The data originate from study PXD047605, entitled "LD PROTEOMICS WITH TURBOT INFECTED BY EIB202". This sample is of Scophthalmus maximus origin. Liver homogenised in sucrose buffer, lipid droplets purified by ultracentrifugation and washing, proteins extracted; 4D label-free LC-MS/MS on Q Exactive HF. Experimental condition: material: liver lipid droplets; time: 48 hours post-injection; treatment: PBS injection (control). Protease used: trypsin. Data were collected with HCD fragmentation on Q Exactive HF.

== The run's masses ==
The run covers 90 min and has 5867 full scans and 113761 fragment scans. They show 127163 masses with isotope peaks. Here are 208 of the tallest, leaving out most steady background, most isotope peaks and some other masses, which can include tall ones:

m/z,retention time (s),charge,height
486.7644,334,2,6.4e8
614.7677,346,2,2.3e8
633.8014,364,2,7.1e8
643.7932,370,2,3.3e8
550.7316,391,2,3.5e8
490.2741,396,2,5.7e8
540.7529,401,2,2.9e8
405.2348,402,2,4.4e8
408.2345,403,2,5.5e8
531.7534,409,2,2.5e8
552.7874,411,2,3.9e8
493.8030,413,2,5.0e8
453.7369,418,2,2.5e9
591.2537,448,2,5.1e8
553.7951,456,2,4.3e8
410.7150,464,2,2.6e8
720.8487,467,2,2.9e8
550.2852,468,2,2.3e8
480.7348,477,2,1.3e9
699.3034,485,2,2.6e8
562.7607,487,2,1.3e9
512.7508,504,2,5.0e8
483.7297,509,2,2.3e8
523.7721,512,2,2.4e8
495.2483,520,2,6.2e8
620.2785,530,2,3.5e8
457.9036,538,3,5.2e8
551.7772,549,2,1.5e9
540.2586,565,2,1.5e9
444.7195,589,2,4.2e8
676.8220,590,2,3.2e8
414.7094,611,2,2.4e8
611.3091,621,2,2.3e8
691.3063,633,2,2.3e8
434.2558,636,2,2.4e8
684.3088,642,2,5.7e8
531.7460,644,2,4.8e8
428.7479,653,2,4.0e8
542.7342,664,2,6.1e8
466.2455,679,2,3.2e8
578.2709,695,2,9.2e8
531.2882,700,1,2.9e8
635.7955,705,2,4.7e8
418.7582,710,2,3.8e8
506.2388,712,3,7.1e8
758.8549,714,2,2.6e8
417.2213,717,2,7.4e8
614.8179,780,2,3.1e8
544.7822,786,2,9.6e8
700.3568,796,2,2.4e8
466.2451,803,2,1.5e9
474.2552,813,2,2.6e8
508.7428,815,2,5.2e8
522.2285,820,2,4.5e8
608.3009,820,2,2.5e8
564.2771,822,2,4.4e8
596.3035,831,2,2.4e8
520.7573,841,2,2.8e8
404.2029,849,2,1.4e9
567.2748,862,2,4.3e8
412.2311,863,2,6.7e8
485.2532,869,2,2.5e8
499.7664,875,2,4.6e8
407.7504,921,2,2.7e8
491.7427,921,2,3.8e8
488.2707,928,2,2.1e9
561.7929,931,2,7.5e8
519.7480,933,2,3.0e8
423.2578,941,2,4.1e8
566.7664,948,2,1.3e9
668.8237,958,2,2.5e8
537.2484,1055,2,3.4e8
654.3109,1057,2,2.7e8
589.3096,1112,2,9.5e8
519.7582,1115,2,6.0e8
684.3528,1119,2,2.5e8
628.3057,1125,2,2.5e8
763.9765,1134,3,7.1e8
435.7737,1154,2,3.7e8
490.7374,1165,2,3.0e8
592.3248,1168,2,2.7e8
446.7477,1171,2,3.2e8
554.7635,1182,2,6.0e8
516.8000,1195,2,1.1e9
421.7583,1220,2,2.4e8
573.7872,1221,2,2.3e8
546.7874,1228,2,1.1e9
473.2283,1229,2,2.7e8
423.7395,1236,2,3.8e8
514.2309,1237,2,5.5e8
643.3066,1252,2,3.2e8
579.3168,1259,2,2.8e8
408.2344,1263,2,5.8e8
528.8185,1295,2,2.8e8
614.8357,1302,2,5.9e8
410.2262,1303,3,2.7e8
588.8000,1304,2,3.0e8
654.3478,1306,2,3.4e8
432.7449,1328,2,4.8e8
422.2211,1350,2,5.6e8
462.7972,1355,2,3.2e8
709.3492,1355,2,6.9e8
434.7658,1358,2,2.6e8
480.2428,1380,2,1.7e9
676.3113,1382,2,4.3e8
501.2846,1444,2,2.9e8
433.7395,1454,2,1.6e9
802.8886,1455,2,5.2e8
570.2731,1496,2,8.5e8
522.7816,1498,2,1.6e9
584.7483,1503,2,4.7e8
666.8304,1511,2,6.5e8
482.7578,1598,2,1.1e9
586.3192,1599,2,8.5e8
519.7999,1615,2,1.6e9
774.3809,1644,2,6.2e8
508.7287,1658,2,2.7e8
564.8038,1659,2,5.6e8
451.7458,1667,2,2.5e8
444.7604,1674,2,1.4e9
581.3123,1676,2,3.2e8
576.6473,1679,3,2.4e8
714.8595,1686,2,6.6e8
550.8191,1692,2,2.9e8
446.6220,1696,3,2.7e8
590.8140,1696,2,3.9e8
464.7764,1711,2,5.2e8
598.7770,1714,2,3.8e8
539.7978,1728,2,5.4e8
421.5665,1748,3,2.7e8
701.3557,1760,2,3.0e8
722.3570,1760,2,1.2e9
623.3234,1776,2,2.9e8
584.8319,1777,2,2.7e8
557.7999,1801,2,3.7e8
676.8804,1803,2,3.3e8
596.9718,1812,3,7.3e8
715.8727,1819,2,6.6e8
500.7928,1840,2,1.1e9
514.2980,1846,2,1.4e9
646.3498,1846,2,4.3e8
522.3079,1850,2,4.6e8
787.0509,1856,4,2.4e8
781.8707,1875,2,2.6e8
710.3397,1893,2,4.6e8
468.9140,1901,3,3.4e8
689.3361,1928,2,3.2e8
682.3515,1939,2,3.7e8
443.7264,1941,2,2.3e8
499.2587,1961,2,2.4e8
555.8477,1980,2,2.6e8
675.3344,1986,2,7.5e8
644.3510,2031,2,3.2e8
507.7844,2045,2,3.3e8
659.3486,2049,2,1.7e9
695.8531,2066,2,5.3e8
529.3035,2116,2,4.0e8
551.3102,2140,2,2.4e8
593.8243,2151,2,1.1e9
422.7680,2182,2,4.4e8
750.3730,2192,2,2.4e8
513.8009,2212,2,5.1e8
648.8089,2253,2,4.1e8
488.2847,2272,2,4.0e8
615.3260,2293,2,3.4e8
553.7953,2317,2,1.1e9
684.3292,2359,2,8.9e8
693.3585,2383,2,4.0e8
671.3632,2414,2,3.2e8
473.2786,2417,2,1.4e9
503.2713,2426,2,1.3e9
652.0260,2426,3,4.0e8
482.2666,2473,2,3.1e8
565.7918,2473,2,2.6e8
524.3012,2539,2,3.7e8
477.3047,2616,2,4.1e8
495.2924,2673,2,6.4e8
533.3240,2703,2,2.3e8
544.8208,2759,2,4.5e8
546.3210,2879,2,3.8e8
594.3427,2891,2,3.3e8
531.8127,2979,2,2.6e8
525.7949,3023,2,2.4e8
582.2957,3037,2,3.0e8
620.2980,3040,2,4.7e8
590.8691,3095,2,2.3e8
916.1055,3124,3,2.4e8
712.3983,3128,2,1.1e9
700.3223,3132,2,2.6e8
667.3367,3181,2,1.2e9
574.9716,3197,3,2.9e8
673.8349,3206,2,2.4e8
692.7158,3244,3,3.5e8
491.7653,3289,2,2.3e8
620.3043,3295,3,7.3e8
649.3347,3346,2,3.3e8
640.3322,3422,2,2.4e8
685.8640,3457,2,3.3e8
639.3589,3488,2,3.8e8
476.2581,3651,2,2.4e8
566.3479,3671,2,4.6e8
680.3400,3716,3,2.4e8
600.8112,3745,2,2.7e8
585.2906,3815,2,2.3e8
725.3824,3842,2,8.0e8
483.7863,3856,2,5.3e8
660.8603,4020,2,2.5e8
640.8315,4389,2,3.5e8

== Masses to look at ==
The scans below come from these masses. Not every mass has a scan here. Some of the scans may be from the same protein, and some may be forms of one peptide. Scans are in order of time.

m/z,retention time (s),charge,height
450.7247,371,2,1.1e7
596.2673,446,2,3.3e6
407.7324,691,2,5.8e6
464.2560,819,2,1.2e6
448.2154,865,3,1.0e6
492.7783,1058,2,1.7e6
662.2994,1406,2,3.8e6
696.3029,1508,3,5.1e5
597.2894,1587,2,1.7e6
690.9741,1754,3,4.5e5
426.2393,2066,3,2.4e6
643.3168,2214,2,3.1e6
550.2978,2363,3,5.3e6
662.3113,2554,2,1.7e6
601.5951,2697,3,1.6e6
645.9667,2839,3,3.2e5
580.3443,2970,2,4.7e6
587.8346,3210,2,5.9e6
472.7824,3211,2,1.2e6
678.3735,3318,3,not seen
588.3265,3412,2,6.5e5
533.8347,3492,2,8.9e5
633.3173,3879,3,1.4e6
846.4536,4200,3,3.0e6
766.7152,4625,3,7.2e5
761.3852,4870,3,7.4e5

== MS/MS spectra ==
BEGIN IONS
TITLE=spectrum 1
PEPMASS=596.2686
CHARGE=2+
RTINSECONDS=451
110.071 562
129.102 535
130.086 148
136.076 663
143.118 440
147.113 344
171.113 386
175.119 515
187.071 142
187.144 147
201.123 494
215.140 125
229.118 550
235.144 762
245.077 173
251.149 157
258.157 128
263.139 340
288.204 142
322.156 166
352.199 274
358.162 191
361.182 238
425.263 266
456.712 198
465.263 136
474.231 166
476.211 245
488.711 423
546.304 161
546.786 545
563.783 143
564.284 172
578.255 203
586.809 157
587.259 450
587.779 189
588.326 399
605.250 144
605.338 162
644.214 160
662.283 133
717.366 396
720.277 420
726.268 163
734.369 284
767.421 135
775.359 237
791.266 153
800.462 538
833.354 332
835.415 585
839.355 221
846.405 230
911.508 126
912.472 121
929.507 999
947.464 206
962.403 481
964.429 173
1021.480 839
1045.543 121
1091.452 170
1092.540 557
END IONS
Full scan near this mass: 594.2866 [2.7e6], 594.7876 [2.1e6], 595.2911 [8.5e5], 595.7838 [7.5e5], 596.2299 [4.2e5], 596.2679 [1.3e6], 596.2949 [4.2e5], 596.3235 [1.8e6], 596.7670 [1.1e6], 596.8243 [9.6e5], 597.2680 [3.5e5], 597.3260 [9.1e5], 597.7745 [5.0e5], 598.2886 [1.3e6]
Fragment ions:
136.076,immonium Y
110.071,immonium H
175.119,y1
587.259,precursor-H2O++
588.326,y4
717.366,y5
425.263,y3
846.405,y6
947.464,y7
245.077,b2
474.231,y7++
288.204,y2
Interpretation: EDTEEYHIR
P(correct): 99%
From: RRM domain-containing protein (F2P81_021139, A0A6A4S506)

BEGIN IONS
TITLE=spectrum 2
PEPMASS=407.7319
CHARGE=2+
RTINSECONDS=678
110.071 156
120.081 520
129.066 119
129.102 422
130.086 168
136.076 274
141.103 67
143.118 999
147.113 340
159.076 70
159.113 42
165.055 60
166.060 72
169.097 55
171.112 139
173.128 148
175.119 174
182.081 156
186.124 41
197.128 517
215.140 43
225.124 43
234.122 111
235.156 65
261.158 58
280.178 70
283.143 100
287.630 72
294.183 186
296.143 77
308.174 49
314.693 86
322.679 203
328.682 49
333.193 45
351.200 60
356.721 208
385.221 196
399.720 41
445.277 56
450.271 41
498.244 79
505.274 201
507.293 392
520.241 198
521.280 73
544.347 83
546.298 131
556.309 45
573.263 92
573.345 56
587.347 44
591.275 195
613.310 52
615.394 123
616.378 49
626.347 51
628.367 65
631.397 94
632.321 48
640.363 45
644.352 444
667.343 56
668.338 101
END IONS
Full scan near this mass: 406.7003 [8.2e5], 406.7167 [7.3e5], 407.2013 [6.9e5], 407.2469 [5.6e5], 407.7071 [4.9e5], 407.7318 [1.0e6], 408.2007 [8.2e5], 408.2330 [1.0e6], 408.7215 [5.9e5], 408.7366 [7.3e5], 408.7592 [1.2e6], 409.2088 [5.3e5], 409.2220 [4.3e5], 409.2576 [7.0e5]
Fragment ions: none
Interpretation: no peptide assigned

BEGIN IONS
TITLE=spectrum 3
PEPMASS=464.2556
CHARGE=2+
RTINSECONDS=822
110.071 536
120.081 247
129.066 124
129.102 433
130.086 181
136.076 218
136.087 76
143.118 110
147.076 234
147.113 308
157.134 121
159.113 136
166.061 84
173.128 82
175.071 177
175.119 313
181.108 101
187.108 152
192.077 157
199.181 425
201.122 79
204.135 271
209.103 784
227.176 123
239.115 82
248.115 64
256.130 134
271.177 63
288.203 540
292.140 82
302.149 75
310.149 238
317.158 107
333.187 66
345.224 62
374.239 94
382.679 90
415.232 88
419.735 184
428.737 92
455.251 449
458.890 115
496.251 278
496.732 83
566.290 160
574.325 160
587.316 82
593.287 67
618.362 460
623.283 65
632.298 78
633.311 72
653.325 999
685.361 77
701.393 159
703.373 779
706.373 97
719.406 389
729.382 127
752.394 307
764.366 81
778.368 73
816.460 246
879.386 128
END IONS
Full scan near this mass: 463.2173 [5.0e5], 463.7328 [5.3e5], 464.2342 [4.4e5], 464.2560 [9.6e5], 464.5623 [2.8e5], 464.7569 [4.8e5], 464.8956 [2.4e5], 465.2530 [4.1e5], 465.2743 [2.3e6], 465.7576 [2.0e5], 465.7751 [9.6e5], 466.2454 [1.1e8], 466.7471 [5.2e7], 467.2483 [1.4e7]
Fragment ions:
209.103,b2
110.071,immonium H
618.362,y6
455.251,precursor-H2O++
129.102,y1-H2O
719.406,y7
147.113,y1
204.135,y2
120.081,immonium F
310.149,b3
419.735,y8-H2O++
130.086,y1-NH3
701.393,y7-H2O
187.108,y2-NH3
181.108,a2
706.373,b7-H2O
374.239,y4
428.737,y8++
415.232,PFGI internal
292.140,b3-H2O
302.149,PFG internal
593.287,b6-H2O
Interpretation: AHTPFGIGK
P(correct): 99%
From: 1,25-dihydroxyvitamin D(3) 24-hydroxylase, mitochondrial (LOC118310037, A0A8D3AE95)

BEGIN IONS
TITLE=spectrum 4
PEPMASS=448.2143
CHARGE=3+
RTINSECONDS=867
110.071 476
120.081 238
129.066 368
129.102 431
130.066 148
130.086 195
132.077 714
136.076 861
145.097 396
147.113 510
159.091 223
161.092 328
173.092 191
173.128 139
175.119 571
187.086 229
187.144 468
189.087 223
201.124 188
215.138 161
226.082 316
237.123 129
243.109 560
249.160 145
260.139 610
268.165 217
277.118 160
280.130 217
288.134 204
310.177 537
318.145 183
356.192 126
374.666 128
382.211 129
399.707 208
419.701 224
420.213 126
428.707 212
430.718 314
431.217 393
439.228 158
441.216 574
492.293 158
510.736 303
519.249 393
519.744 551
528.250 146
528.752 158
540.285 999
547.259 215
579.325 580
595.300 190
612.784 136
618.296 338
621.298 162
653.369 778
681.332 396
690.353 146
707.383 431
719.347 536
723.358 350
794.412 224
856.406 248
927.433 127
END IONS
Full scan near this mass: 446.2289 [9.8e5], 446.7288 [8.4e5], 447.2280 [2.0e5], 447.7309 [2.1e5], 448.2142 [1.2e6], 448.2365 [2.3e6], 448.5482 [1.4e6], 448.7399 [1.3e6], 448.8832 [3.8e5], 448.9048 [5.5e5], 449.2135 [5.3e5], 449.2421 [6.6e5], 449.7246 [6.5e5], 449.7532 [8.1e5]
Fragment ions:
260.139,a2
175.119,y1
519.744,y9-NH3++
719.347,y6
110.071,immonium H
519.249,y9-H2O++
618.296,y5
856.406,y7
419.701,y7-H2O++
159.091,immonium W
547.259,y4
428.707,y7++
288.134,b2
621.298,y10++
528.752,y9++ isotope
528.250,y9++
612.784,y10-NH3++
927.433,y8
Interpretation: TWQAHTAAWDR
P(correct): 99%
From: 1,25-dihydroxyvitamin D(3) 24-hydroxylase, mitochondrial (LOC118310037, A0A8D3AE95)
Another precursor seems to contribute: TSQSFGLR, 2+, precursor 448.23. Ions: b2 189.087, y4 492.293, y5 579.325, y6 707.383, y7 794.412

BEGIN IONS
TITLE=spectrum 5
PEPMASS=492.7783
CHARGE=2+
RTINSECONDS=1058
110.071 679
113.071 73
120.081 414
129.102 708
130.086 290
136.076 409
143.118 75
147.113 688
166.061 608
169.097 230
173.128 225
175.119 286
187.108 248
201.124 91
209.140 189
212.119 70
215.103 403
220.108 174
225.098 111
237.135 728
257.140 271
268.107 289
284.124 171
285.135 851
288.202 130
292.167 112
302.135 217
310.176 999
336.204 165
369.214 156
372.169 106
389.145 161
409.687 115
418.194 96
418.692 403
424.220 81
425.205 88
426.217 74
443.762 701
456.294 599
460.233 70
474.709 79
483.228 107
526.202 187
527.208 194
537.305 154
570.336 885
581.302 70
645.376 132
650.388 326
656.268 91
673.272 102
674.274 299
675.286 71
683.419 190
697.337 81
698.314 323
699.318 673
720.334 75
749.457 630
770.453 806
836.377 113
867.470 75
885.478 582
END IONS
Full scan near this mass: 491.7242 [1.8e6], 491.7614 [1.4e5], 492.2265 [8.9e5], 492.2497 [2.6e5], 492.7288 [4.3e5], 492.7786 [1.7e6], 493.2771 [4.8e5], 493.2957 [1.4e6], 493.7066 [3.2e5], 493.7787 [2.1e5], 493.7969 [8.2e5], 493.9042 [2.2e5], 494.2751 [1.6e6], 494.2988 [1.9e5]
Fragment ions:
570.336,y5
770.453,y7
456.294,y4
885.478,y8
215.103,b2
175.119,y1
187.108,a2
302.135,b3
683.419,y6
284.124,b3-H2O
288.202,y2
867.470,y8-H2O
Interpretation: VDSINPAIR
P(correct): 99%
From: E3 ubiquitin-protein ligase TM129 (tmem129, A0A8D3BSQ6)
Another precursor seems to contribute: VHVILNYK, 2+, precursor 493.30. Ions: y1 147.113, b2 237.135, y2 310.176, b3 336.204, y3 424.220, y4 537.305, y5 650.388, y6 749.457

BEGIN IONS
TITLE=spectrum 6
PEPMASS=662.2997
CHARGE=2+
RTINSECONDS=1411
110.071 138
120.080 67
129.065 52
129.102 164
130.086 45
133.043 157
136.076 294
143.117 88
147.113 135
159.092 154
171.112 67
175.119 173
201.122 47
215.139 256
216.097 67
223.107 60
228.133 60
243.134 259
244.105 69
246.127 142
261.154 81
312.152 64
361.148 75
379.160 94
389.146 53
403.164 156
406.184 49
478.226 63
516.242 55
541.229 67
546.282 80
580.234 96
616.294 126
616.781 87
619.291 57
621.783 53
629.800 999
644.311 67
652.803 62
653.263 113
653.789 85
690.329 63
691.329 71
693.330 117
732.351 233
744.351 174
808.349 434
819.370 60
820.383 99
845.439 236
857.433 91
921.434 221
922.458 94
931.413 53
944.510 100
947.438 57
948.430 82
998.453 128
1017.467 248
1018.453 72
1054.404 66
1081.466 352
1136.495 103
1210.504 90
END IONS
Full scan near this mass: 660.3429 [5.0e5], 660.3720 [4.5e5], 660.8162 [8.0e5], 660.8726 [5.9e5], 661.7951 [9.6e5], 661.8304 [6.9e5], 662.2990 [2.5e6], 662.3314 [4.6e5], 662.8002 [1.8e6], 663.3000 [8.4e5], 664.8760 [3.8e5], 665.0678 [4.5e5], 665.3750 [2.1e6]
Fragment ions:
808.349,y6
1081.466,y8
243.134,b2
215.139,a2
1017.467,y8-CH4SO
921.434,y7
744.351,b6
175.119,y1
133.043,immonium C(cam)
403.164,b3
693.330,y5
580.234,y4
857.433,y7-CH4SO
1210.504,y9
653.789,precursor-NH3++
541.229,y8++
516.242,b4
389.146,C[Carbamidomethyl]ID internal
Interpretation: IEC[Carbamidomethyl]IDIM[Oxidation]EER
P(correct): 99%
From: RRM domain-containing protein (F2P81_021139, A0A6A4S506)

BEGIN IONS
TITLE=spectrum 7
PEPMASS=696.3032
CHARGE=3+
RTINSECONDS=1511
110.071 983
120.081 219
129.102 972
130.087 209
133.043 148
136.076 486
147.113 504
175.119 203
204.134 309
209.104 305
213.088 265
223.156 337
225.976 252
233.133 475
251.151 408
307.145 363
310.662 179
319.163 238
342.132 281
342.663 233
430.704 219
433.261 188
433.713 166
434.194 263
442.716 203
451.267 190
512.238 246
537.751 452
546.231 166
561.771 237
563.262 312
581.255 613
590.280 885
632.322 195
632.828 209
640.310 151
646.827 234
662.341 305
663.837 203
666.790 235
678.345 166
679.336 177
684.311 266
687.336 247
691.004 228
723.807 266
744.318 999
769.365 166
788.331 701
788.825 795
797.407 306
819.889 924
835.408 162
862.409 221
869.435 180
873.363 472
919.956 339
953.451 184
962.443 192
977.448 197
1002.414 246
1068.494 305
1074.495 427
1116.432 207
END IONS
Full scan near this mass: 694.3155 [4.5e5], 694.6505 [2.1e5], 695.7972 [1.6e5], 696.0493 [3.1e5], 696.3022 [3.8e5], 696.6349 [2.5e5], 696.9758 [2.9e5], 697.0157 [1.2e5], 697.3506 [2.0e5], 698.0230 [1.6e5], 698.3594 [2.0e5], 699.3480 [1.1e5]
Fragment ions:
744.318,y6
110.071,immonium H
129.102,y1-H2O
581.255,y5
147.113,y1
136.076,immonium Y
233.133,a2
873.363,y7
307.145,b5++
204.134,y2
797.407,b7
1068.494,b10-NH3
684.311,b6
434.194,y4
1002.414,y8
319.163,y3
342.663,b6++
120.081,immonium F
130.087,y1-NH3
1116.432,y9
442.716,b8++
953.451,b9-H2O
433.713,b8-H2O++
Interpretation: M[Oxidation]LNTHALSSNEEYFDDGK
P(correct): 98%
From: 1,25-dihydroxyvitamin D(3) 24-hydroxylase, mitochondrial (LOC118310037, A0A8D3AE95)

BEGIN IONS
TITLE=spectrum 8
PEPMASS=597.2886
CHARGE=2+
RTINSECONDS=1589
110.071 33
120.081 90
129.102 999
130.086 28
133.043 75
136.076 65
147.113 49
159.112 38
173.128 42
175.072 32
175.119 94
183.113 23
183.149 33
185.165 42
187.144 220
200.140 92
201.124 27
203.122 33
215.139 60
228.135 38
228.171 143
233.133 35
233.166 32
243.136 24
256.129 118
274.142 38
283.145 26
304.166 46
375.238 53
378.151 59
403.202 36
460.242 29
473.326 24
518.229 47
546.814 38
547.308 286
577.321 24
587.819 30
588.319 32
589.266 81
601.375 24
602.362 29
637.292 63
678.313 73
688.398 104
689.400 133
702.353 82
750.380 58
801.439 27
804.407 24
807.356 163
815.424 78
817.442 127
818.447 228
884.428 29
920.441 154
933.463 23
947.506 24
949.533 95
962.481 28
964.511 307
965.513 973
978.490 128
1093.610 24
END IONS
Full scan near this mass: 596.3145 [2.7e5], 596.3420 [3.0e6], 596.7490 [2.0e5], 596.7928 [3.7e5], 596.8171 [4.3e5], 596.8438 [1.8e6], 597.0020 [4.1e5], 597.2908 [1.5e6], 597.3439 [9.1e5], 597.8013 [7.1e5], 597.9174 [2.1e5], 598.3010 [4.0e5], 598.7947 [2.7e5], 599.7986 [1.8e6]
Fragment ions:
129.102,y1-H2O
807.356,y7
920.441,y8
256.129,b3-H2O
678.313,y6
147.113,y1
274.142,b3
175.072,b2
130.086,y1-NH3
Interpretation: SSVIEVDDAMK
P(correct): 85%
From: RRM domain-containing protein (F2P81_021139, A0A6A4S506)

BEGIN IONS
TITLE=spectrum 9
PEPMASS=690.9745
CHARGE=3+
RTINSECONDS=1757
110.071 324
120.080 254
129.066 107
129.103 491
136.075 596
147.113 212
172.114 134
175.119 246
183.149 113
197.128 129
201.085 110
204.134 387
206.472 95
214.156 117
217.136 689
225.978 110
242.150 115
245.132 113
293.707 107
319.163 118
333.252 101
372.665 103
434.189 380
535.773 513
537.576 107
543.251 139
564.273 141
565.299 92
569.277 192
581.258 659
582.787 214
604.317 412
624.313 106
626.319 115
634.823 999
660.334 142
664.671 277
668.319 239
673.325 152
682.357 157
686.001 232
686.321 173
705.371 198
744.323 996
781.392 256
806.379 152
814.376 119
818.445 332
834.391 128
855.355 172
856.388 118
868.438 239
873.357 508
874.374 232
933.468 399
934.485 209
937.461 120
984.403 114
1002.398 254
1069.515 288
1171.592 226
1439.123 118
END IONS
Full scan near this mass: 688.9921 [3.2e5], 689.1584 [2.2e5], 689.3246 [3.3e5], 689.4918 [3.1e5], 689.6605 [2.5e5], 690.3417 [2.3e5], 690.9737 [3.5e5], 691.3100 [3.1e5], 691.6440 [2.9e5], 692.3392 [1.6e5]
Compared with scan 7, this peptide measures about 15.99 Da lighter. Shared peaks include that scan's y1, y2, y3, y4, y5, y6, y7 and y8. Shifted by that mass: that scan's b6 to 668.319.
Fragment ions:
744.323,y6
217.136,a2
581.258,y5
136.075,immonium Y
873.357,y7
129.103,y1-H2O
204.134,y2
434.189,y4
110.071,immonium H
1069.515,b10
781.392,b7
1002.398,y8
120.080,immonium F
668.319,b6
868.438,b8
147.113,y1
855.355,y7-H2O
937.461,b9-H2O
319.163,y3
984.403,y8-H2O
245.132,b2
372.665,y6++
Interpretation: MLNTHALSSNEEYFDDGK
P(correct): 99%
From: 1,25-dihydroxyvitamin D(3) 24-hydroxylase, mitochondrial (LOC118310037, A0A8D3AE95)

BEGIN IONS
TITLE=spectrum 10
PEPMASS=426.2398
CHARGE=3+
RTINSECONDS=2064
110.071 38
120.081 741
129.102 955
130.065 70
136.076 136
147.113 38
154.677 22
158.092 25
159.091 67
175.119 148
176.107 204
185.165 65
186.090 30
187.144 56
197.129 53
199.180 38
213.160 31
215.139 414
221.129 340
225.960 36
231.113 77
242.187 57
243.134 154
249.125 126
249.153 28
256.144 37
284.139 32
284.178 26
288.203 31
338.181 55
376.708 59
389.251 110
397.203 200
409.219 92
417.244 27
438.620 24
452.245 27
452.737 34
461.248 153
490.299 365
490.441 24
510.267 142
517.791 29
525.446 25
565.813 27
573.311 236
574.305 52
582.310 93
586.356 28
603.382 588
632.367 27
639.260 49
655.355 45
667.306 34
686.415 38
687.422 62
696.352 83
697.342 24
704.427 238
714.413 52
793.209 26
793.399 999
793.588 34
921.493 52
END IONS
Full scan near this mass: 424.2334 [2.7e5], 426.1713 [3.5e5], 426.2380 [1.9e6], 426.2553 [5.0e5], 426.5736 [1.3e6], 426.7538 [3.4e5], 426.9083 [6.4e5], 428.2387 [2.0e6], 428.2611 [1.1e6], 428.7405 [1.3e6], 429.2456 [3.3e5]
Fragment ions:
793.399,y6
215.139,a2
573.311,y9-H2O++
397.203,y6++
243.134,b2
461.248,y7++
175.119,y1
510.267,y4
136.076,immonium Y
582.310,y9++
409.219,y3
696.352,y5
159.091,immonium W
338.181,y2
921.493,y7
452.737,y7-NH3++
517.791,y8++
452.245,y7-H2O++
158.092,y1-NH3
Interpretation: LEIKPWTAYR
P(correct): 99%
From: 1,25-dihydroxyvitamin D(3) 24-hydroxylase, mitochondrial (LOC118310037, A0A8D3AE95)
Another precursor seems to contribute: FTLTTLR, 2+, precursor 426.25. Ions: b2 249.125, y2 288.203, y3 389.251, y4 490.299, y5 603.382, y6 704.427

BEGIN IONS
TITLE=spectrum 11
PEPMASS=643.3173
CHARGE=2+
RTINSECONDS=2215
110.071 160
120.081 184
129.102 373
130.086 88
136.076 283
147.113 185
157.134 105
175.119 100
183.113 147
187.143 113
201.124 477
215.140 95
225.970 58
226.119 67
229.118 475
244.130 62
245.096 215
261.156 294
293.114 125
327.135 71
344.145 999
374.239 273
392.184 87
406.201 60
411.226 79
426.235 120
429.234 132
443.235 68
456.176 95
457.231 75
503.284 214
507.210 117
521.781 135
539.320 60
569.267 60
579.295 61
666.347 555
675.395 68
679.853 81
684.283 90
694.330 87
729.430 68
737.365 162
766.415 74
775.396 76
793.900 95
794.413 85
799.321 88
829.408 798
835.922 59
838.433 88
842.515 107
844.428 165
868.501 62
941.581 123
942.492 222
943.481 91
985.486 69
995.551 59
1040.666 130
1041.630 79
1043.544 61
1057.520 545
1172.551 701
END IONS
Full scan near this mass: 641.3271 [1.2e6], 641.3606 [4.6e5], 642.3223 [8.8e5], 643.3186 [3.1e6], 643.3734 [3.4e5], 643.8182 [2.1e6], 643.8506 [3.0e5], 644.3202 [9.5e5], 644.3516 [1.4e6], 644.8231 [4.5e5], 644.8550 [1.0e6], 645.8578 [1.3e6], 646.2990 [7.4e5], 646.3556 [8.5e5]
Fragment ions:
344.145,b3
829.408,y6
1172.551,y9
666.347,y5
1057.520,y8
201.124,a2
229.118,b2
129.102,y1-H2O
261.156,y2
136.076,immonium Y
374.239,y3
942.492,y7
503.284,y4
147.113,y1
429.234,a4
293.114,YE internal
507.210,DDLY internal
456.176,YYE internal
130.086,y1-NH3
392.184,DLY internal
457.231,b4
327.135,YY internal
244.130,y2-NH3
406.201,y6-H2O++
Interpretation: IDDLYYELNK
P(correct): 99%
From: 1,25-dihydroxyvitamin D(3) 24-hydroxylase, mitochondrial (LOC118310037, A0A8D3AE95)

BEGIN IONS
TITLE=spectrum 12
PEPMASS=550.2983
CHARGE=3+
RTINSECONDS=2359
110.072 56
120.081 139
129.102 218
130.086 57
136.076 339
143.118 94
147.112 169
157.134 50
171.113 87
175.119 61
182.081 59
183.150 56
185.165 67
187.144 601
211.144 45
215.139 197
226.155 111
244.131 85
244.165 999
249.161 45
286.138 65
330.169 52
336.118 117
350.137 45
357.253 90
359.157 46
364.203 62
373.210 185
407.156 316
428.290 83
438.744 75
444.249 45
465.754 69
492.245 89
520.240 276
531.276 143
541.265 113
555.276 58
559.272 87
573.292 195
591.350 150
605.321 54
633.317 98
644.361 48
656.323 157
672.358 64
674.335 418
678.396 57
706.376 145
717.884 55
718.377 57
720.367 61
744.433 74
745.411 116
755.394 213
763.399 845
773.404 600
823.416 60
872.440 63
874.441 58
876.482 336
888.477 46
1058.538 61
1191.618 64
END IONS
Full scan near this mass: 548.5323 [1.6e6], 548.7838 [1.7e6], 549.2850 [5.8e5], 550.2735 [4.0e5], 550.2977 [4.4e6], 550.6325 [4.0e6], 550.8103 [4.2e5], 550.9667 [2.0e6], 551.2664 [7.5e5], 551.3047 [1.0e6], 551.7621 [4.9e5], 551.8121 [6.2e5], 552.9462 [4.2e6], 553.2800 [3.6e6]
Fragment ions:
244.165,y2
763.399,y7
187.144,a2
773.404,b7
674.335,b6
136.076,immonium Y
876.482,y8
407.156,GDYA internal
129.102,y1-H2O
755.394,b7-H2O
215.139,b2
573.292,b5
147.112,y1
656.323,b6-H2O
591.350,y5
706.376,y6
336.118,GDY internal
745.411,a7
226.155,y2-H2O
143.118,LG-CO internal
357.253,y3
171.113,LG internal
244.131,DK internal
428.290,y4
438.744,y8++
286.138,LGD internal
1191.618,y11
1058.538,b10
555.276,b5-H2O
130.086,y1-NH3
183.150,IP-CO internal
717.884,y13++
330.169,b3
359.157,DKD internal
211.144,IP internal
444.249,KDTV internal
350.137,DYA internal
Interpretation: TLDKDTVLGDYAIPK
P(correct): 99%
From: 1,25-dihydroxyvitamin D(3) 24-hydroxylase, mitochondrial (LOC118310037, A0A8D3AE95)

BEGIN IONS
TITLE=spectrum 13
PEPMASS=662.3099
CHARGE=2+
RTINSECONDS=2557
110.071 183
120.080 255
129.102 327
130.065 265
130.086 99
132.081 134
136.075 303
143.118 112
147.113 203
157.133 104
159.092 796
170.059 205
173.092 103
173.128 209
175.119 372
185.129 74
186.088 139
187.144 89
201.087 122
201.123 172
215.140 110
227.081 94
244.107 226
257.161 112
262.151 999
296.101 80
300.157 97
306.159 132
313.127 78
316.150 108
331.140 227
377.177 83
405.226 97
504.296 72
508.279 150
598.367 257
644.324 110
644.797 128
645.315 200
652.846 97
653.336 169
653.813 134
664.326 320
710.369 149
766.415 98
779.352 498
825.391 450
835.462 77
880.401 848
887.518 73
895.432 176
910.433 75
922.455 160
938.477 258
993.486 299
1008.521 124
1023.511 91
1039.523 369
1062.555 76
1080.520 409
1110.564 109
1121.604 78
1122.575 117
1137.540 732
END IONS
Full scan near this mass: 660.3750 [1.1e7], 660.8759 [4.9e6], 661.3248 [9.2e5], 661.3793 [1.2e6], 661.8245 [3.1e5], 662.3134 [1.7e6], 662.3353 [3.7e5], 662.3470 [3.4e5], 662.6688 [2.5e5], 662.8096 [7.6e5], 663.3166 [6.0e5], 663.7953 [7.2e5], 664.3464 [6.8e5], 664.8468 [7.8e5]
Fragment ions:
880.401,y7
159.092,immonium W
1137.540,y10
779.352,y6
1080.520,y9
175.119,y1
664.326,y5
993.486,y8
331.140,b3
244.107,b2
306.159,y2
405.226,y3
313.127,b3-H2O
504.296,y4
Interpretation: WGSLTDC[Carbamidomethyl]VVMR
P(correct): 99%
From: RRM domain-containing protein (F2P81_021139, A0A6A4S506)

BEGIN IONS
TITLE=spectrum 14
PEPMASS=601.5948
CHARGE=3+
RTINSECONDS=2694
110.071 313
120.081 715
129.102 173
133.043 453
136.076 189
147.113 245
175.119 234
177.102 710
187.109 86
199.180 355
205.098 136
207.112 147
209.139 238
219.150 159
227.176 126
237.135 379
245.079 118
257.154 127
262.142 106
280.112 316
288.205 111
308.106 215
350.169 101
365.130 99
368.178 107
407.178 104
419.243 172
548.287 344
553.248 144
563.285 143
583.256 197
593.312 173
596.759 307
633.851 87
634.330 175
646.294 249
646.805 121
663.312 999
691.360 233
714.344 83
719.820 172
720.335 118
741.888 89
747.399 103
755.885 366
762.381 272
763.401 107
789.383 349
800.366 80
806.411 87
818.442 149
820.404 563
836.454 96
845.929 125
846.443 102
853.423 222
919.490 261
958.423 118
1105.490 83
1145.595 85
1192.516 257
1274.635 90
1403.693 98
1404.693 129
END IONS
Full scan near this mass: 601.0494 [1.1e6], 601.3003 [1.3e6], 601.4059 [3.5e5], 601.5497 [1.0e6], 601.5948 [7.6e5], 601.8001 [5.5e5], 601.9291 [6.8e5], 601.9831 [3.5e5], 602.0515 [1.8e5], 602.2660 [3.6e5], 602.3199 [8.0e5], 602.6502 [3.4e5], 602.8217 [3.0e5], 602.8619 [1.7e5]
Fragment ions:
120.081,immonium F
177.102,a2
133.043,immonium C(cam)
110.071,immonium H
596.759,y10++
1192.516,y10
646.294,y11++
147.113,y1
129.102,y1-H2O
719.820,y12++
553.248,y9++
205.098,b2
958.423,y8
262.142,y2
407.178,C[Carbamidomethyl]FV internal
365.130,b3
1105.490,y9
714.344,y6
Interpretation: GFC[Carbamidomethyl]FVSFEDHDTVDK
P(correct): 99%
From: RRM domain-containing protein (F2P81_021139, A0A6A4S506)

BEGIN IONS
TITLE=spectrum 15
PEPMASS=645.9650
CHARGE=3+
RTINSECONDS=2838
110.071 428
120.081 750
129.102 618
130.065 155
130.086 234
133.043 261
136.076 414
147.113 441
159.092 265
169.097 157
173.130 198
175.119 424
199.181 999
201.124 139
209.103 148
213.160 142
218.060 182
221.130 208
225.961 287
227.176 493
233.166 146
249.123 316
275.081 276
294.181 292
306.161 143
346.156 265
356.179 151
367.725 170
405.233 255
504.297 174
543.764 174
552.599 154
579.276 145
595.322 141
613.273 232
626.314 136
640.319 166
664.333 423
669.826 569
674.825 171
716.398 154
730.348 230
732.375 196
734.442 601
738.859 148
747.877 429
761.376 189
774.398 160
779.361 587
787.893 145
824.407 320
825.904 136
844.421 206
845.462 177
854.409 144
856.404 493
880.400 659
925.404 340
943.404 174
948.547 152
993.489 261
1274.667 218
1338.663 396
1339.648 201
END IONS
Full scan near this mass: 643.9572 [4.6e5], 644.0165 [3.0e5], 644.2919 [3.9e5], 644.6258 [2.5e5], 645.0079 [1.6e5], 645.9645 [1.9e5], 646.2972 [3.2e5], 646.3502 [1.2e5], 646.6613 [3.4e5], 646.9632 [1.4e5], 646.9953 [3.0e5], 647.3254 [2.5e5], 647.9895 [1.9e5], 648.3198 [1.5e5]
Relative to scan 13, the neutral mass is about 612.27 Da heavier. The peaks in common include that scan's y1, y2, y3, y4, y5, y6, y7 and y8. Moved by the same mass: that scan's b3 to 943.404 (b8 here).
Fragment ions:
120.081,immonium F
880.400,y7
779.361,y6
110.071,immonium H
175.119,y1
664.333,y5
925.404,b8-H2O
159.092,immonium W
133.043,immonium C(cam)
993.489,y8
405.233,y3
613.273,b5
504.297,y4
943.404,b8
356.179,b3
209.103,b2
579.276,b10++
306.161,y2
Interpretation: AHFEQWGSLTDC[Carbamidomethyl]VVMR
P(correct): 99%
From: RRM domain-containing protein (F2P81_021139, A0A6A4S506)

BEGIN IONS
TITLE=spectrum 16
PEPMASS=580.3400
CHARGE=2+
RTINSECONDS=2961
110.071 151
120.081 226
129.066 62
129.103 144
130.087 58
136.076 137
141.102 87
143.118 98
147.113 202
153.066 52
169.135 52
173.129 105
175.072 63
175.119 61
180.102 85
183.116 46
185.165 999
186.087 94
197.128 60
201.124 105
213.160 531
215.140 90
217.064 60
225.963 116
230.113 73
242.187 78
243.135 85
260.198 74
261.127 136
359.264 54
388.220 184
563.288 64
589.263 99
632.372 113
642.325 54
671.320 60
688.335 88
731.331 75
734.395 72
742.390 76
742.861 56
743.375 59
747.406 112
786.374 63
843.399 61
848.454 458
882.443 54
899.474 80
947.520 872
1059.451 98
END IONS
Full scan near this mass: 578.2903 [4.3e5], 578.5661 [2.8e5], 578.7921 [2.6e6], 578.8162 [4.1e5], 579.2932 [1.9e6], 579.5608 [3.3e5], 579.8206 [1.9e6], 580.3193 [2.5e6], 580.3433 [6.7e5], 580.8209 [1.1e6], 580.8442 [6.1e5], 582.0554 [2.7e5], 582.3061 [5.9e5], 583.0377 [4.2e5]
Fragment ions:
185.165,a2
947.520,y8
213.160,b2
848.454,y7
147.113,y1
129.103,y1-H2O
632.372,y5
747.406,y6
201.124,VT internal
173.129,VT-CO internal
242.187,y2-H2O
260.198,y2
130.087,y1-NH3
359.264,y3
Interpretation: VIVTDSWVLK
P(correct): 99%
From: E3 ubiquitin-protein ligase TM129 (tmem129, A0A8D3BSQ6)

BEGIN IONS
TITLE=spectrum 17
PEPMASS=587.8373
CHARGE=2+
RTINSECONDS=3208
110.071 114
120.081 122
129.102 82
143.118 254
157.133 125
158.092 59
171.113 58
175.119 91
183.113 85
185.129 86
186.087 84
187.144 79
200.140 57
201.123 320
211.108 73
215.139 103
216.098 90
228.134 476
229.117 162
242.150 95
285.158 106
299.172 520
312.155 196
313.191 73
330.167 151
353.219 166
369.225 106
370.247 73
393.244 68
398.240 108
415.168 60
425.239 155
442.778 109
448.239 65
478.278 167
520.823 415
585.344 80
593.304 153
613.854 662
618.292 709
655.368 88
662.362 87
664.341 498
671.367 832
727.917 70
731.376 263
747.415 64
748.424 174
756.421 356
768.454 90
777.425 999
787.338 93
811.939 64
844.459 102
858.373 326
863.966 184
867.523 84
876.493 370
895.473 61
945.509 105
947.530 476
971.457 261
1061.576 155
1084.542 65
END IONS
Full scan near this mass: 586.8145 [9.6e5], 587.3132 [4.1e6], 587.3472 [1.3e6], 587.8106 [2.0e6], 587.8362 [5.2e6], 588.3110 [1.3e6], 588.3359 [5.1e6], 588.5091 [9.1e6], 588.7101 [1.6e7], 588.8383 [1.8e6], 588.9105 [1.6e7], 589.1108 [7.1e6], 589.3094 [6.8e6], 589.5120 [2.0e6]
Fragment ions:
777.425,y7
299.172,b3
664.341,y6
947.530,y9
228.134,b2
876.493,y8
478.278,y4
1061.576,y10
593.304,y5
120.081,immonium F
398.240,b4
285.158,NAV internal
844.459,b8
175.119,y1
211.108,b2-NH3
370.247,a4
158.092,y1-NH3
200.140,a2
Interpretation: INAVLADFVGR
P(correct): 90%
From: 1,25-dihydroxyvitamin D(3) 24-hydroxylase, mitochondrial (LOC118310037, A0A8D3AE95)
Another precursor seems to contribute: DLTLLPGMEGK, 2+, precursor 587.31. Ions: b2 229.117, b3 330.167, y6 618.292, y7 731.376, y9 945.509

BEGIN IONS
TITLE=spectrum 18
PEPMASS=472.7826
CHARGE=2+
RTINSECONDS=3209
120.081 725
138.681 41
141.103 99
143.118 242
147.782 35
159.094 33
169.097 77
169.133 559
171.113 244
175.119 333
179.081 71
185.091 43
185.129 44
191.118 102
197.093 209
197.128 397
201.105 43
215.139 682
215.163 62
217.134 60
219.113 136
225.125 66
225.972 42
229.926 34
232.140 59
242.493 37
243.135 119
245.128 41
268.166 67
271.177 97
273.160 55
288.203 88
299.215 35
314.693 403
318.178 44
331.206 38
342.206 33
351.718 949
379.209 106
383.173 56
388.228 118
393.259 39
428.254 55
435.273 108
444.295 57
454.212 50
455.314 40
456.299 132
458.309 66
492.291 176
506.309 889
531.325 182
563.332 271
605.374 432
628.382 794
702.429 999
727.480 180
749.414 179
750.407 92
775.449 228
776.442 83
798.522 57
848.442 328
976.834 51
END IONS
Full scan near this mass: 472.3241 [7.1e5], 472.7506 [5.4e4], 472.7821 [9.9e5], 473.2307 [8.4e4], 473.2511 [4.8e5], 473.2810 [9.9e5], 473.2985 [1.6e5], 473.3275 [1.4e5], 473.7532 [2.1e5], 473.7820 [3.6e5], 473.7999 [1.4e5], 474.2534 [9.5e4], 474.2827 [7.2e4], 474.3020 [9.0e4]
Fragment ions:
702.429,y6
351.718,y6++
506.309,y4
120.081,immonium F
215.139,a2
169.133,PV-CO internal
605.374,y5
197.128,PV internal
175.119,y1
171.113,VA internal
143.118,VA-CO internal
243.135,b2
435.273,y3
271.177,y2-NH3
288.203,y2
268.166,PVA internal
225.125,b2-H2O
Interpretation: ELPVAFLR
P(correct): 99%
From: 1,25-dihydroxyvitamin D(3) 24-hydroxylase, mitochondrial (LOC118310037, A0A8D3AE95)
Another precursor seems to contribute: FAVGIIIGR, 2+, precursor 473.30. Ions: b2 219.113, y2 232.140, b3 318.178, y4 458.309, y7 727.480, y8 798.522

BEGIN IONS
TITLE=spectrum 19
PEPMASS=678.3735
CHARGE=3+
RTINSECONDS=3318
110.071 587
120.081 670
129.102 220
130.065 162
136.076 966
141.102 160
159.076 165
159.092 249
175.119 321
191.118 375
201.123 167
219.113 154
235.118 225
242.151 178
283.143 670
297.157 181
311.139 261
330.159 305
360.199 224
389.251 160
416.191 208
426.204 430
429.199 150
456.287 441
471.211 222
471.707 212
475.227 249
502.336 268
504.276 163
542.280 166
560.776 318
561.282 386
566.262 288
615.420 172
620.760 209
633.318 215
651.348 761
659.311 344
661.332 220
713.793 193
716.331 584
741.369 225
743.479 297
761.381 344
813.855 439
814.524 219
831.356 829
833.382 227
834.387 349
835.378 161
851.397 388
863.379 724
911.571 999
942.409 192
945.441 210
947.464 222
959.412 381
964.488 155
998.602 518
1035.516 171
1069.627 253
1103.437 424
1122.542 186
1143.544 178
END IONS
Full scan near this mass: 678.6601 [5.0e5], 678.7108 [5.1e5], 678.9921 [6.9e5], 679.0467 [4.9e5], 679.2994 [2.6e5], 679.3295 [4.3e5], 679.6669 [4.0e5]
Fragment ions:
911.571,y8
110.071,immonium H
998.602,y9
456.287,y8++
426.204,b7++
851.397,b7
175.119,y1
743.479,y6
502.336,y4
1069.627,y10
833.382,b7-H2O
947.464,b8-NH3
814.524,y7
1122.542,b10
297.157,PAQ internal
615.420,y5
1035.516,b9
389.251,y3
964.488,b8
Interpretation: QHQLTQDLASPAQILTLR
P(correct): 99%
From: E3 ubiquitin-protein ligase TM129 (tmem129, A0A8D3BSQ6)
Another precursor seems to contribute: AFNTLSAWALQNGPSDANR, 3+, precursor 678.33. Ions: b2 219.113, y3 360.199, y4 475.227, y6 659.311, y7 716.331

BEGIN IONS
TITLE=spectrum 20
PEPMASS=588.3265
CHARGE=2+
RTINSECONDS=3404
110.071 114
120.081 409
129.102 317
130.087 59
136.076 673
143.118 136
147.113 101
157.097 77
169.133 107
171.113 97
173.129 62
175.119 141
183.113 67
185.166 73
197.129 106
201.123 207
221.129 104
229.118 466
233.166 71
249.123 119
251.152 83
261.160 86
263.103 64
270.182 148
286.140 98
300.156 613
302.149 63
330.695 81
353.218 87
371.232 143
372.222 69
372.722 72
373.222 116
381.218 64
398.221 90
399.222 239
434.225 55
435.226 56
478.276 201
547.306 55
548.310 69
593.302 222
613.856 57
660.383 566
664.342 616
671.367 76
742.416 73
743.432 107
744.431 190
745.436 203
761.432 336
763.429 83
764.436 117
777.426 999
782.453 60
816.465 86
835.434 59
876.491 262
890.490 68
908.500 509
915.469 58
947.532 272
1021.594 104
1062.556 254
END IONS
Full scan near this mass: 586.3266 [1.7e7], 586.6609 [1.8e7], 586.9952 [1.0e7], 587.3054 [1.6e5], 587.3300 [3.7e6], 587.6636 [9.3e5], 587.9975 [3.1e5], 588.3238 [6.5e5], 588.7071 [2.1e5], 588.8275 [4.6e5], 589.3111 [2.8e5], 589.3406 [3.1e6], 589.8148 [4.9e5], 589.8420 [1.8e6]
Relative to scan 17, this peptide measures about 0.98 Da heavier. Shared peaks include that scan's y1, y4, y5, y6, y7, y8 and y9. Moved by the same mass: scan 17's b2 to 229.118, b3 to 300.156, b4 to 399.222, y10 to 1062.556.
Fragment ions:
777.426,y7
664.342,y6
300.156,b3
229.118,b2
120.081,immonium F
129.102,VG-CO internal
947.532,y9
876.491,y8
1062.556,y10
399.222,b4
593.302,y5
201.123,a2
478.276,y4
371.232,a4
175.119,y1
143.118,AV-CO internal
286.140,N[Deamidated]AV internal
171.113,AV internal
157.097,VG internal
263.103,DF internal
Interpretation: IN[Deamidated]AVLADFVGR
P(correct): 99%
From: 1,25-dihydroxyvitamin D(3) 24-hydroxylase, mitochondrial (LOC118310037, A0A8D3AE95)

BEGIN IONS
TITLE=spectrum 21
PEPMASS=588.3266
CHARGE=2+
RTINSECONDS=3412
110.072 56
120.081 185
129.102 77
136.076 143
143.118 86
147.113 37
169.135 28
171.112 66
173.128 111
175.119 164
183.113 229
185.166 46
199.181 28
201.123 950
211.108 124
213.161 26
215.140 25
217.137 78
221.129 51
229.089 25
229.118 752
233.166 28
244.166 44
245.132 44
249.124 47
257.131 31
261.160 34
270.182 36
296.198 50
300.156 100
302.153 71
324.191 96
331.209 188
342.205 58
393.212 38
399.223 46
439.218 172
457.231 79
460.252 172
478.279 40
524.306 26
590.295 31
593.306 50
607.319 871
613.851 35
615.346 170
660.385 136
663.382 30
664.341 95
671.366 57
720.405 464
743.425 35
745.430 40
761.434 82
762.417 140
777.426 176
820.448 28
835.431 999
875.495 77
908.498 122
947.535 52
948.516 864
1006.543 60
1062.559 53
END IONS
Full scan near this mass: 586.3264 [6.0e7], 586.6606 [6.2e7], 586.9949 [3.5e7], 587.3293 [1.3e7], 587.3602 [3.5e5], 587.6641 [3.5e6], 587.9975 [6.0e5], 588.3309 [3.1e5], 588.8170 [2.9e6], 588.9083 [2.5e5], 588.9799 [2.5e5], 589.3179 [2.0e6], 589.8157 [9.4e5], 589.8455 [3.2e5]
The same precursor as scan 20 and at about the same time. Recurring here: that scan's b4, y1, y4, y5, y6, y7, y9 and y10.
Fragment ions:
201.123,a2
229.118,b2
331.209,y3
120.081,immonium F
777.426,y7
175.119,y1
211.108,b2-H2O
300.156,b3
664.341,y6
1062.559,y10
947.535,y9
593.306,y5
399.223,b4
478.279,y4
Interpretation: IN[Deamidated]AVLADFVGR
P(correct): 99%
From: 1,25-dihydroxyvitamin D(3) 24-hydroxylase, mitochondrial (LOC118310037, A0A8D3AE95)

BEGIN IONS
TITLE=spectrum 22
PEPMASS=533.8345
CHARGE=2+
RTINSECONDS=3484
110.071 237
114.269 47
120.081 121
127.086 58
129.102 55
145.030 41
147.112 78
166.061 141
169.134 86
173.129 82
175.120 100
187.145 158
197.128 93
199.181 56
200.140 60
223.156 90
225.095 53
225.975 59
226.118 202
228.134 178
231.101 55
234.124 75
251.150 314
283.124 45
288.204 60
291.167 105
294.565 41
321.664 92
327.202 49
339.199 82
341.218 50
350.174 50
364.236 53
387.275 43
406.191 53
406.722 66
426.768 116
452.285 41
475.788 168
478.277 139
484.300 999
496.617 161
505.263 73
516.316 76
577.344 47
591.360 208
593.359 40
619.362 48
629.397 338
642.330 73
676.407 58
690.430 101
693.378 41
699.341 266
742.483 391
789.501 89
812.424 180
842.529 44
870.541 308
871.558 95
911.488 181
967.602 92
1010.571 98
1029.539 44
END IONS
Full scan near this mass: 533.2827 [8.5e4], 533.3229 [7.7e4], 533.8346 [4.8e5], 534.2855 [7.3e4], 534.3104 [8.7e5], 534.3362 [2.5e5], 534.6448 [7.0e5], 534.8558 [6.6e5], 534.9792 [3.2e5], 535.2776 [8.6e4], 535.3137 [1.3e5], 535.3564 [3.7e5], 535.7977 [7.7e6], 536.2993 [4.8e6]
Fragment ions:
484.300,y8++
742.483,y6
629.397,y5
870.541,y7
475.788,y8-NH3++
426.768,y7-H2O++
175.120,y1
197.128,b2
967.602,y8
169.134,a2
516.316,y4
288.204,y2
387.275,y3
452.285,PQIL internal
Interpretation: VPQILEVLR
P(correct): 99%
From: 1,25-dihydroxyvitamin D(3) 24-hydroxylase, mitochondrial (LOC118310037, A0A8D3AE95)

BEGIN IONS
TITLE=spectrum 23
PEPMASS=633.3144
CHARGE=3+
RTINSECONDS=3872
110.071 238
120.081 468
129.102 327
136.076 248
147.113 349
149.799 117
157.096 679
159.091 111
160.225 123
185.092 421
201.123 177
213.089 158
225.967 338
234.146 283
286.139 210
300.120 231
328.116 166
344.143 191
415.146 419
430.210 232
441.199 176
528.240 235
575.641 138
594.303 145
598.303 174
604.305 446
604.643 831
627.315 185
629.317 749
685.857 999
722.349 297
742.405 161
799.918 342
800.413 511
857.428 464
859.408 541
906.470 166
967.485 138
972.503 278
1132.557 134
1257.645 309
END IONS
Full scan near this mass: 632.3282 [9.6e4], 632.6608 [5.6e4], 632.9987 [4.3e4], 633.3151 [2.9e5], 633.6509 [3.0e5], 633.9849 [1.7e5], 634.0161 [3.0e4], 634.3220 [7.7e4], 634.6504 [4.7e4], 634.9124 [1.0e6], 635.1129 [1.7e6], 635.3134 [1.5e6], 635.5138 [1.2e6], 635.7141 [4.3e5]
Fragment ions:
685.857,y12++
604.643,y16+++ isotope
629.317,y11++
157.096,a2
859.408,y7
800.413,y14++ isotope
857.428,y15++
604.305,y16+++
185.092,b2
415.146,b4
147.113,y1
799.918,y14++
129.102,y1-H2O
1257.645,y11
722.349,y6
234.146,y2
972.503,y8
110.071,immonium H
528.240,b5
430.210,y7++
300.120,b3
286.139,IGD internal
344.143,DDL internal
627.315,precursor-H2O+++
201.123,SL internal
441.199,PDDL internal
328.116,PDD internal
742.405,y13++
213.089,PD internal
594.303,y5
Interpretation: SPDDLIGDILHQC[Carbamidomethyl]SLSK
P(correct): 99%
From: 1,25-dihydroxyvitamin D(3) 24-hydroxylase, mitochondrial (LOC118310037, A0A8D3AE95)

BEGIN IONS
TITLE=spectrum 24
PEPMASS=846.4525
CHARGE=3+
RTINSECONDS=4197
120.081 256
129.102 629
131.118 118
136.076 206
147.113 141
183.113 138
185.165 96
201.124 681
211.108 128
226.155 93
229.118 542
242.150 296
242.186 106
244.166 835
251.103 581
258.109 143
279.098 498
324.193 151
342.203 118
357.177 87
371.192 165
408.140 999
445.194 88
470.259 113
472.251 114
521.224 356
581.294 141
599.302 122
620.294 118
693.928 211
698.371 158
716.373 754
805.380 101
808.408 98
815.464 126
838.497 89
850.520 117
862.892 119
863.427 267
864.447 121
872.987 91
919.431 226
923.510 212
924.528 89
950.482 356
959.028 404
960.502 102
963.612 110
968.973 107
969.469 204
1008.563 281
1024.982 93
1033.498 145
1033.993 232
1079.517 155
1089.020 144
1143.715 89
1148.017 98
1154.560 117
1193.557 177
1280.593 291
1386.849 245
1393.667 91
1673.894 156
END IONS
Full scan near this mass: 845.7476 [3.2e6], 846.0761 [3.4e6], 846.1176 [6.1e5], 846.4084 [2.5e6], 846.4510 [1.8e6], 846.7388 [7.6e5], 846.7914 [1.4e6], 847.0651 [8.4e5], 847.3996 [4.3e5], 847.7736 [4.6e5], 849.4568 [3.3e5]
Fragment ions:
408.140,b3
244.166,y2
129.102,y1-H2O
251.103,a2
279.098,b2
959.028,y18++
521.224,b4
1008.563,y19++
1386.849,y13
923.510,y17++
693.928,y13++
136.076,immonium Y
324.193,EIV-H2O internal
147.113,y1
815.464,y15++
620.294,b5
342.203,EIV internal
850.520,y8
226.155,y2-H2O
872.987,y16++
Interpretation: DYEIVATDNEPLNVIHSGLLVPK at M+1
P(correct): 99%
From: 1,25-dihydroxyvitamin D(3) 24-hydroxylase, mitochondrial (LOC118310037, A0A8D3AE95)

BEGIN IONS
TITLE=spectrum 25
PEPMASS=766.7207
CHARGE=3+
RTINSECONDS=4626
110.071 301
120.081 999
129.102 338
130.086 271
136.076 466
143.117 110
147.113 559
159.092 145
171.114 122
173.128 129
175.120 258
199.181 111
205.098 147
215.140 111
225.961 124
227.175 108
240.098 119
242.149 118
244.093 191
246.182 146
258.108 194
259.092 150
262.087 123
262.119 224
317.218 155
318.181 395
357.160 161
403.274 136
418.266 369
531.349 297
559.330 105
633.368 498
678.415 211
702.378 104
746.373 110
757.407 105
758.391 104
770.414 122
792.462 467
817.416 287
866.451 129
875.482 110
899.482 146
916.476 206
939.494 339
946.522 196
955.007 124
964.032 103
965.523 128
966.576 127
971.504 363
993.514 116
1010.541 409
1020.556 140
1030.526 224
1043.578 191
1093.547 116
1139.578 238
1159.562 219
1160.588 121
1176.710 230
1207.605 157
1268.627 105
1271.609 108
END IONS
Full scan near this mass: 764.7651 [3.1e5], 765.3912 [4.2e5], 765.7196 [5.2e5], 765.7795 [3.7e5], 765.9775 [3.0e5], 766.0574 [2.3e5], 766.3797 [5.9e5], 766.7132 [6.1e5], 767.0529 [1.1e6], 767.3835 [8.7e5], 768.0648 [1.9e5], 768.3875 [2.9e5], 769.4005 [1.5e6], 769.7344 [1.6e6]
Fragment ions:
120.081,immonium F
147.113,y1
792.462,y7
1010.541,y9
318.181,b3
418.266,y4
939.494,y8
129.102,y1-H2O
531.349,y5
817.416,b7
130.086,y1-NH3
1139.578,y10
262.119,NF internal
1030.526,b9
1159.562,b10
678.415,y6
916.476,b8
258.108,QE internal
244.093,NE internal
317.218,y3
259.092,EE internal
205.098,b2
246.182,y2
262.087,M[Oxidation]N internal
171.114,GL internal
240.098,QE-H2O internal
242.149,LQ internal
993.514,y9-NH3
215.140,IT internal
199.181,LL-CO internal
143.117,GL-CO internal
227.175,LL internal
559.330,b5
1268.627,y11
Interpretation: FGLLQEEVNEEAM[Oxidation]NFITAVK
P(correct): 90%
From: 1,25-dihydroxyvitamin D(3) 24-hydroxylase, mitochondrial (LOC118310037, A0A8D3AE95)

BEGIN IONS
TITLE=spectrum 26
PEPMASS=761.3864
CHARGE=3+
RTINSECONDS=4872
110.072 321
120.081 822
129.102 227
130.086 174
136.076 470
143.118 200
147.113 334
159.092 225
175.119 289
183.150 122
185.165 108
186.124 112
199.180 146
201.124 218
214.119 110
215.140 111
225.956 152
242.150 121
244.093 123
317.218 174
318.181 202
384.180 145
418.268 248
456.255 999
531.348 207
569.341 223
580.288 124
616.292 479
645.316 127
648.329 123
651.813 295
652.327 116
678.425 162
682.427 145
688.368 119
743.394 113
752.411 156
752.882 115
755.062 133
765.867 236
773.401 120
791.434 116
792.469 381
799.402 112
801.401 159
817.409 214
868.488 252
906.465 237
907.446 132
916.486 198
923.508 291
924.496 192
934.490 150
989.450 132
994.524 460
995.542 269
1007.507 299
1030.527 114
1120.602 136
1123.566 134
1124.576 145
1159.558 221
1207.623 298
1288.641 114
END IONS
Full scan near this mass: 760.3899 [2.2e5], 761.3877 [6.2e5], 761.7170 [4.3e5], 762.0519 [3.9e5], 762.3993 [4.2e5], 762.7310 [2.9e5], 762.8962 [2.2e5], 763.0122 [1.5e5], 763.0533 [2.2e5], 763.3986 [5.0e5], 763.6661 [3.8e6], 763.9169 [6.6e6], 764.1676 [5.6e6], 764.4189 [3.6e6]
Against scan 25, this peptide measures about 16.00 Da lighter. Shared peaks include scan 25's b9, b10, y1, y3, y4, y5, y6 and y7. Moved by the same mass: that scan's y8 to 923.508, y9 to 994.524, y10 to 1123.566.
Fragment ions:
120.081,immonium F
994.524,y9
792.469,y7
147.113,y1
923.508,y8
418.268,y4
906.465,y8-NH3
129.102,y1-H2O
1159.558,b10
201.124,y4-NH3++
817.409,b7
531.348,y5
318.181,b3
916.486,b8
130.086,y1-NH3
317.218,y3
678.425,y6
1124.576,y10 isotope
1123.566,y10
688.368,b6
1030.527,b9
799.402,b7-H2O
Interpretation: FGLLQEEVNEEAMNFITAVK
P(correct): 99%
From: 1,25-dihydroxyvitamin D(3) 24-hydroxylase, mitochondrial (LOC118310037, A0A8D3AE95)

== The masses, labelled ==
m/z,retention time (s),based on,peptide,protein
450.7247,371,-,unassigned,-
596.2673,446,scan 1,EDTEEYHIR,RRM domain-containing protein (A0A6A4S506)
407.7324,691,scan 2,unassigned,-
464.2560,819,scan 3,AHTPFGIGK,"1,25-dihydroxyvitamin D(3) 24-hydroxylase, mitochondrial (A0A8D3AE95)"
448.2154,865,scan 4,TWQAHTAAWDR,"1,25-dihydroxyvitamin D(3) 24-hydroxylase, mitochondrial (A0A8D3AE95)"
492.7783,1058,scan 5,VDSINPAIR,tmem129
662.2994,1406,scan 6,IEC[Carbamidomethyl]IDIM[Oxidation]EER,RRM domain-containing protein (A0A6A4S506)
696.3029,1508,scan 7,M[Oxidation]LNTHALSSNEEYFDDGK,"1,25-dihydroxyvitamin D(3) 24-hydroxylase, mitochondrial (A0A8D3AE95)"
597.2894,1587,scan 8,SSVIEVDDAMK,RRM domain-containing protein (A0A6A4S506)
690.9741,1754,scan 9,MLNTHALSSNEEYFDDGK,"1,25-dihydroxyvitamin D(3) 24-hydroxylase, mitochondrial (A0A8D3AE95)"
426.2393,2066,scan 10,LEIKPWTAYR,"1,25-dihydroxyvitamin D(3) 24-hydroxylase, mitochondrial (A0A8D3AE95)"
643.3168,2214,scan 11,IDDLYYELNK,"1,25-dihydroxyvitamin D(3) 24-hydroxylase, mitochondrial (A0A8D3AE95)"
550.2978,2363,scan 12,TLDKDTVLGDYAIPK,"1,25-dihydroxyvitamin D(3) 24-hydroxylase, mitochondrial (A0A8D3AE95)"
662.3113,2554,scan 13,WGSLTDC[Carbamidomethyl]VVMR,RRM domain-containing protein (A0A6A4S506)
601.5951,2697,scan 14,GFC[Carbamidomethyl]FVSFEDHDTVDK,RRM domain-containing protein (A0A6A4S506)
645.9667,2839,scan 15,AHFEQWGSLTDC[Carbamidomethyl]VVMR,RRM domain-containing protein (A0A6A4S506)
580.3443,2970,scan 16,VIVTDSWVLK,tmem129
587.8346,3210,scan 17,INAVLADFVGR,"1,25-dihydroxyvitamin D(3) 24-hydroxylase, mitochondrial (A0A8D3AE95)"
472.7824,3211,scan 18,ELPVAFLR,"1,25-dihydroxyvitamin D(3) 24-hydroxylase, mitochondrial (A0A8D3AE95)"
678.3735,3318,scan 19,QHQLTQDLASPAQILTLR,tmem129
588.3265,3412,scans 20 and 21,IN[Deamidated]AVLADFVGR,"1,25-dihydroxyvitamin D(3) 24-hydroxylase, mitochondrial (A0A8D3AE95)"
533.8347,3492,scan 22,VPQILEVLR,"1,25-dihydroxyvitamin D(3) 24-hydroxylase, mitochondrial (A0A8D3AE95)"
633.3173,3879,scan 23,SPDDLIGDILHQC[Carbamidomethyl]SLSK,"1,25-dihydroxyvitamin D(3) 24-hydroxylase, mitochondrial (A0A8D3AE95)"
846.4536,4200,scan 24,DYEIVATDNEPLNVIHSGLLVPK at M+1,"1,25-dihydroxyvitamin D(3) 24-hydroxylase, mitochondrial (A0A8D3AE95)"
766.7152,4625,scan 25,FGLLQEEVNEEAM[Oxidation]NFITAVK,"1,25-dihydroxyvitamin D(3) 24-hydroxylase, mitochondrial (A0A8D3AE95)"
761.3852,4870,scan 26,FGLLQEEVNEEAMNFITAVK,"1,25-dihydroxyvitamin D(3) 24-hydroxylase, mitochondrial (A0A8D3AE95)"

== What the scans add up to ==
- Scans 1, 6, 8, 13, 14 and 15: 6 peptides of RRM domain-containing protein (F2P81_021139, A0A6A4S506). These scans cover residues 96-111, 127-137, 178-186, 195-204 and 211-225 of its 402 residues.
- Scans 3, 4, 7, 9, 10, 11, 12, 17, 18, 20, 21, 22, 23, 24, 25 and 26: 12 peptides of 1,25-dihydroxyvitamin D(3) 24-hydroxylase, mitochondrial (LOC118310037, A0A8D3AE95). These scans cover residues 8-16, 127-136, 177-187, 197-206, 221-240, 266-276, 296-312, 396-410, 415-432, 450-458, 481-503 and 505-512 of its 513 residues.
- Scans 5, 16 and 19: 3 peptides of E3 ubiquitin-protein ligase TM129 (tmem129, A0A8D3BSQ6). These scans cover residues 165-174 and 197-223 of its 390 residues.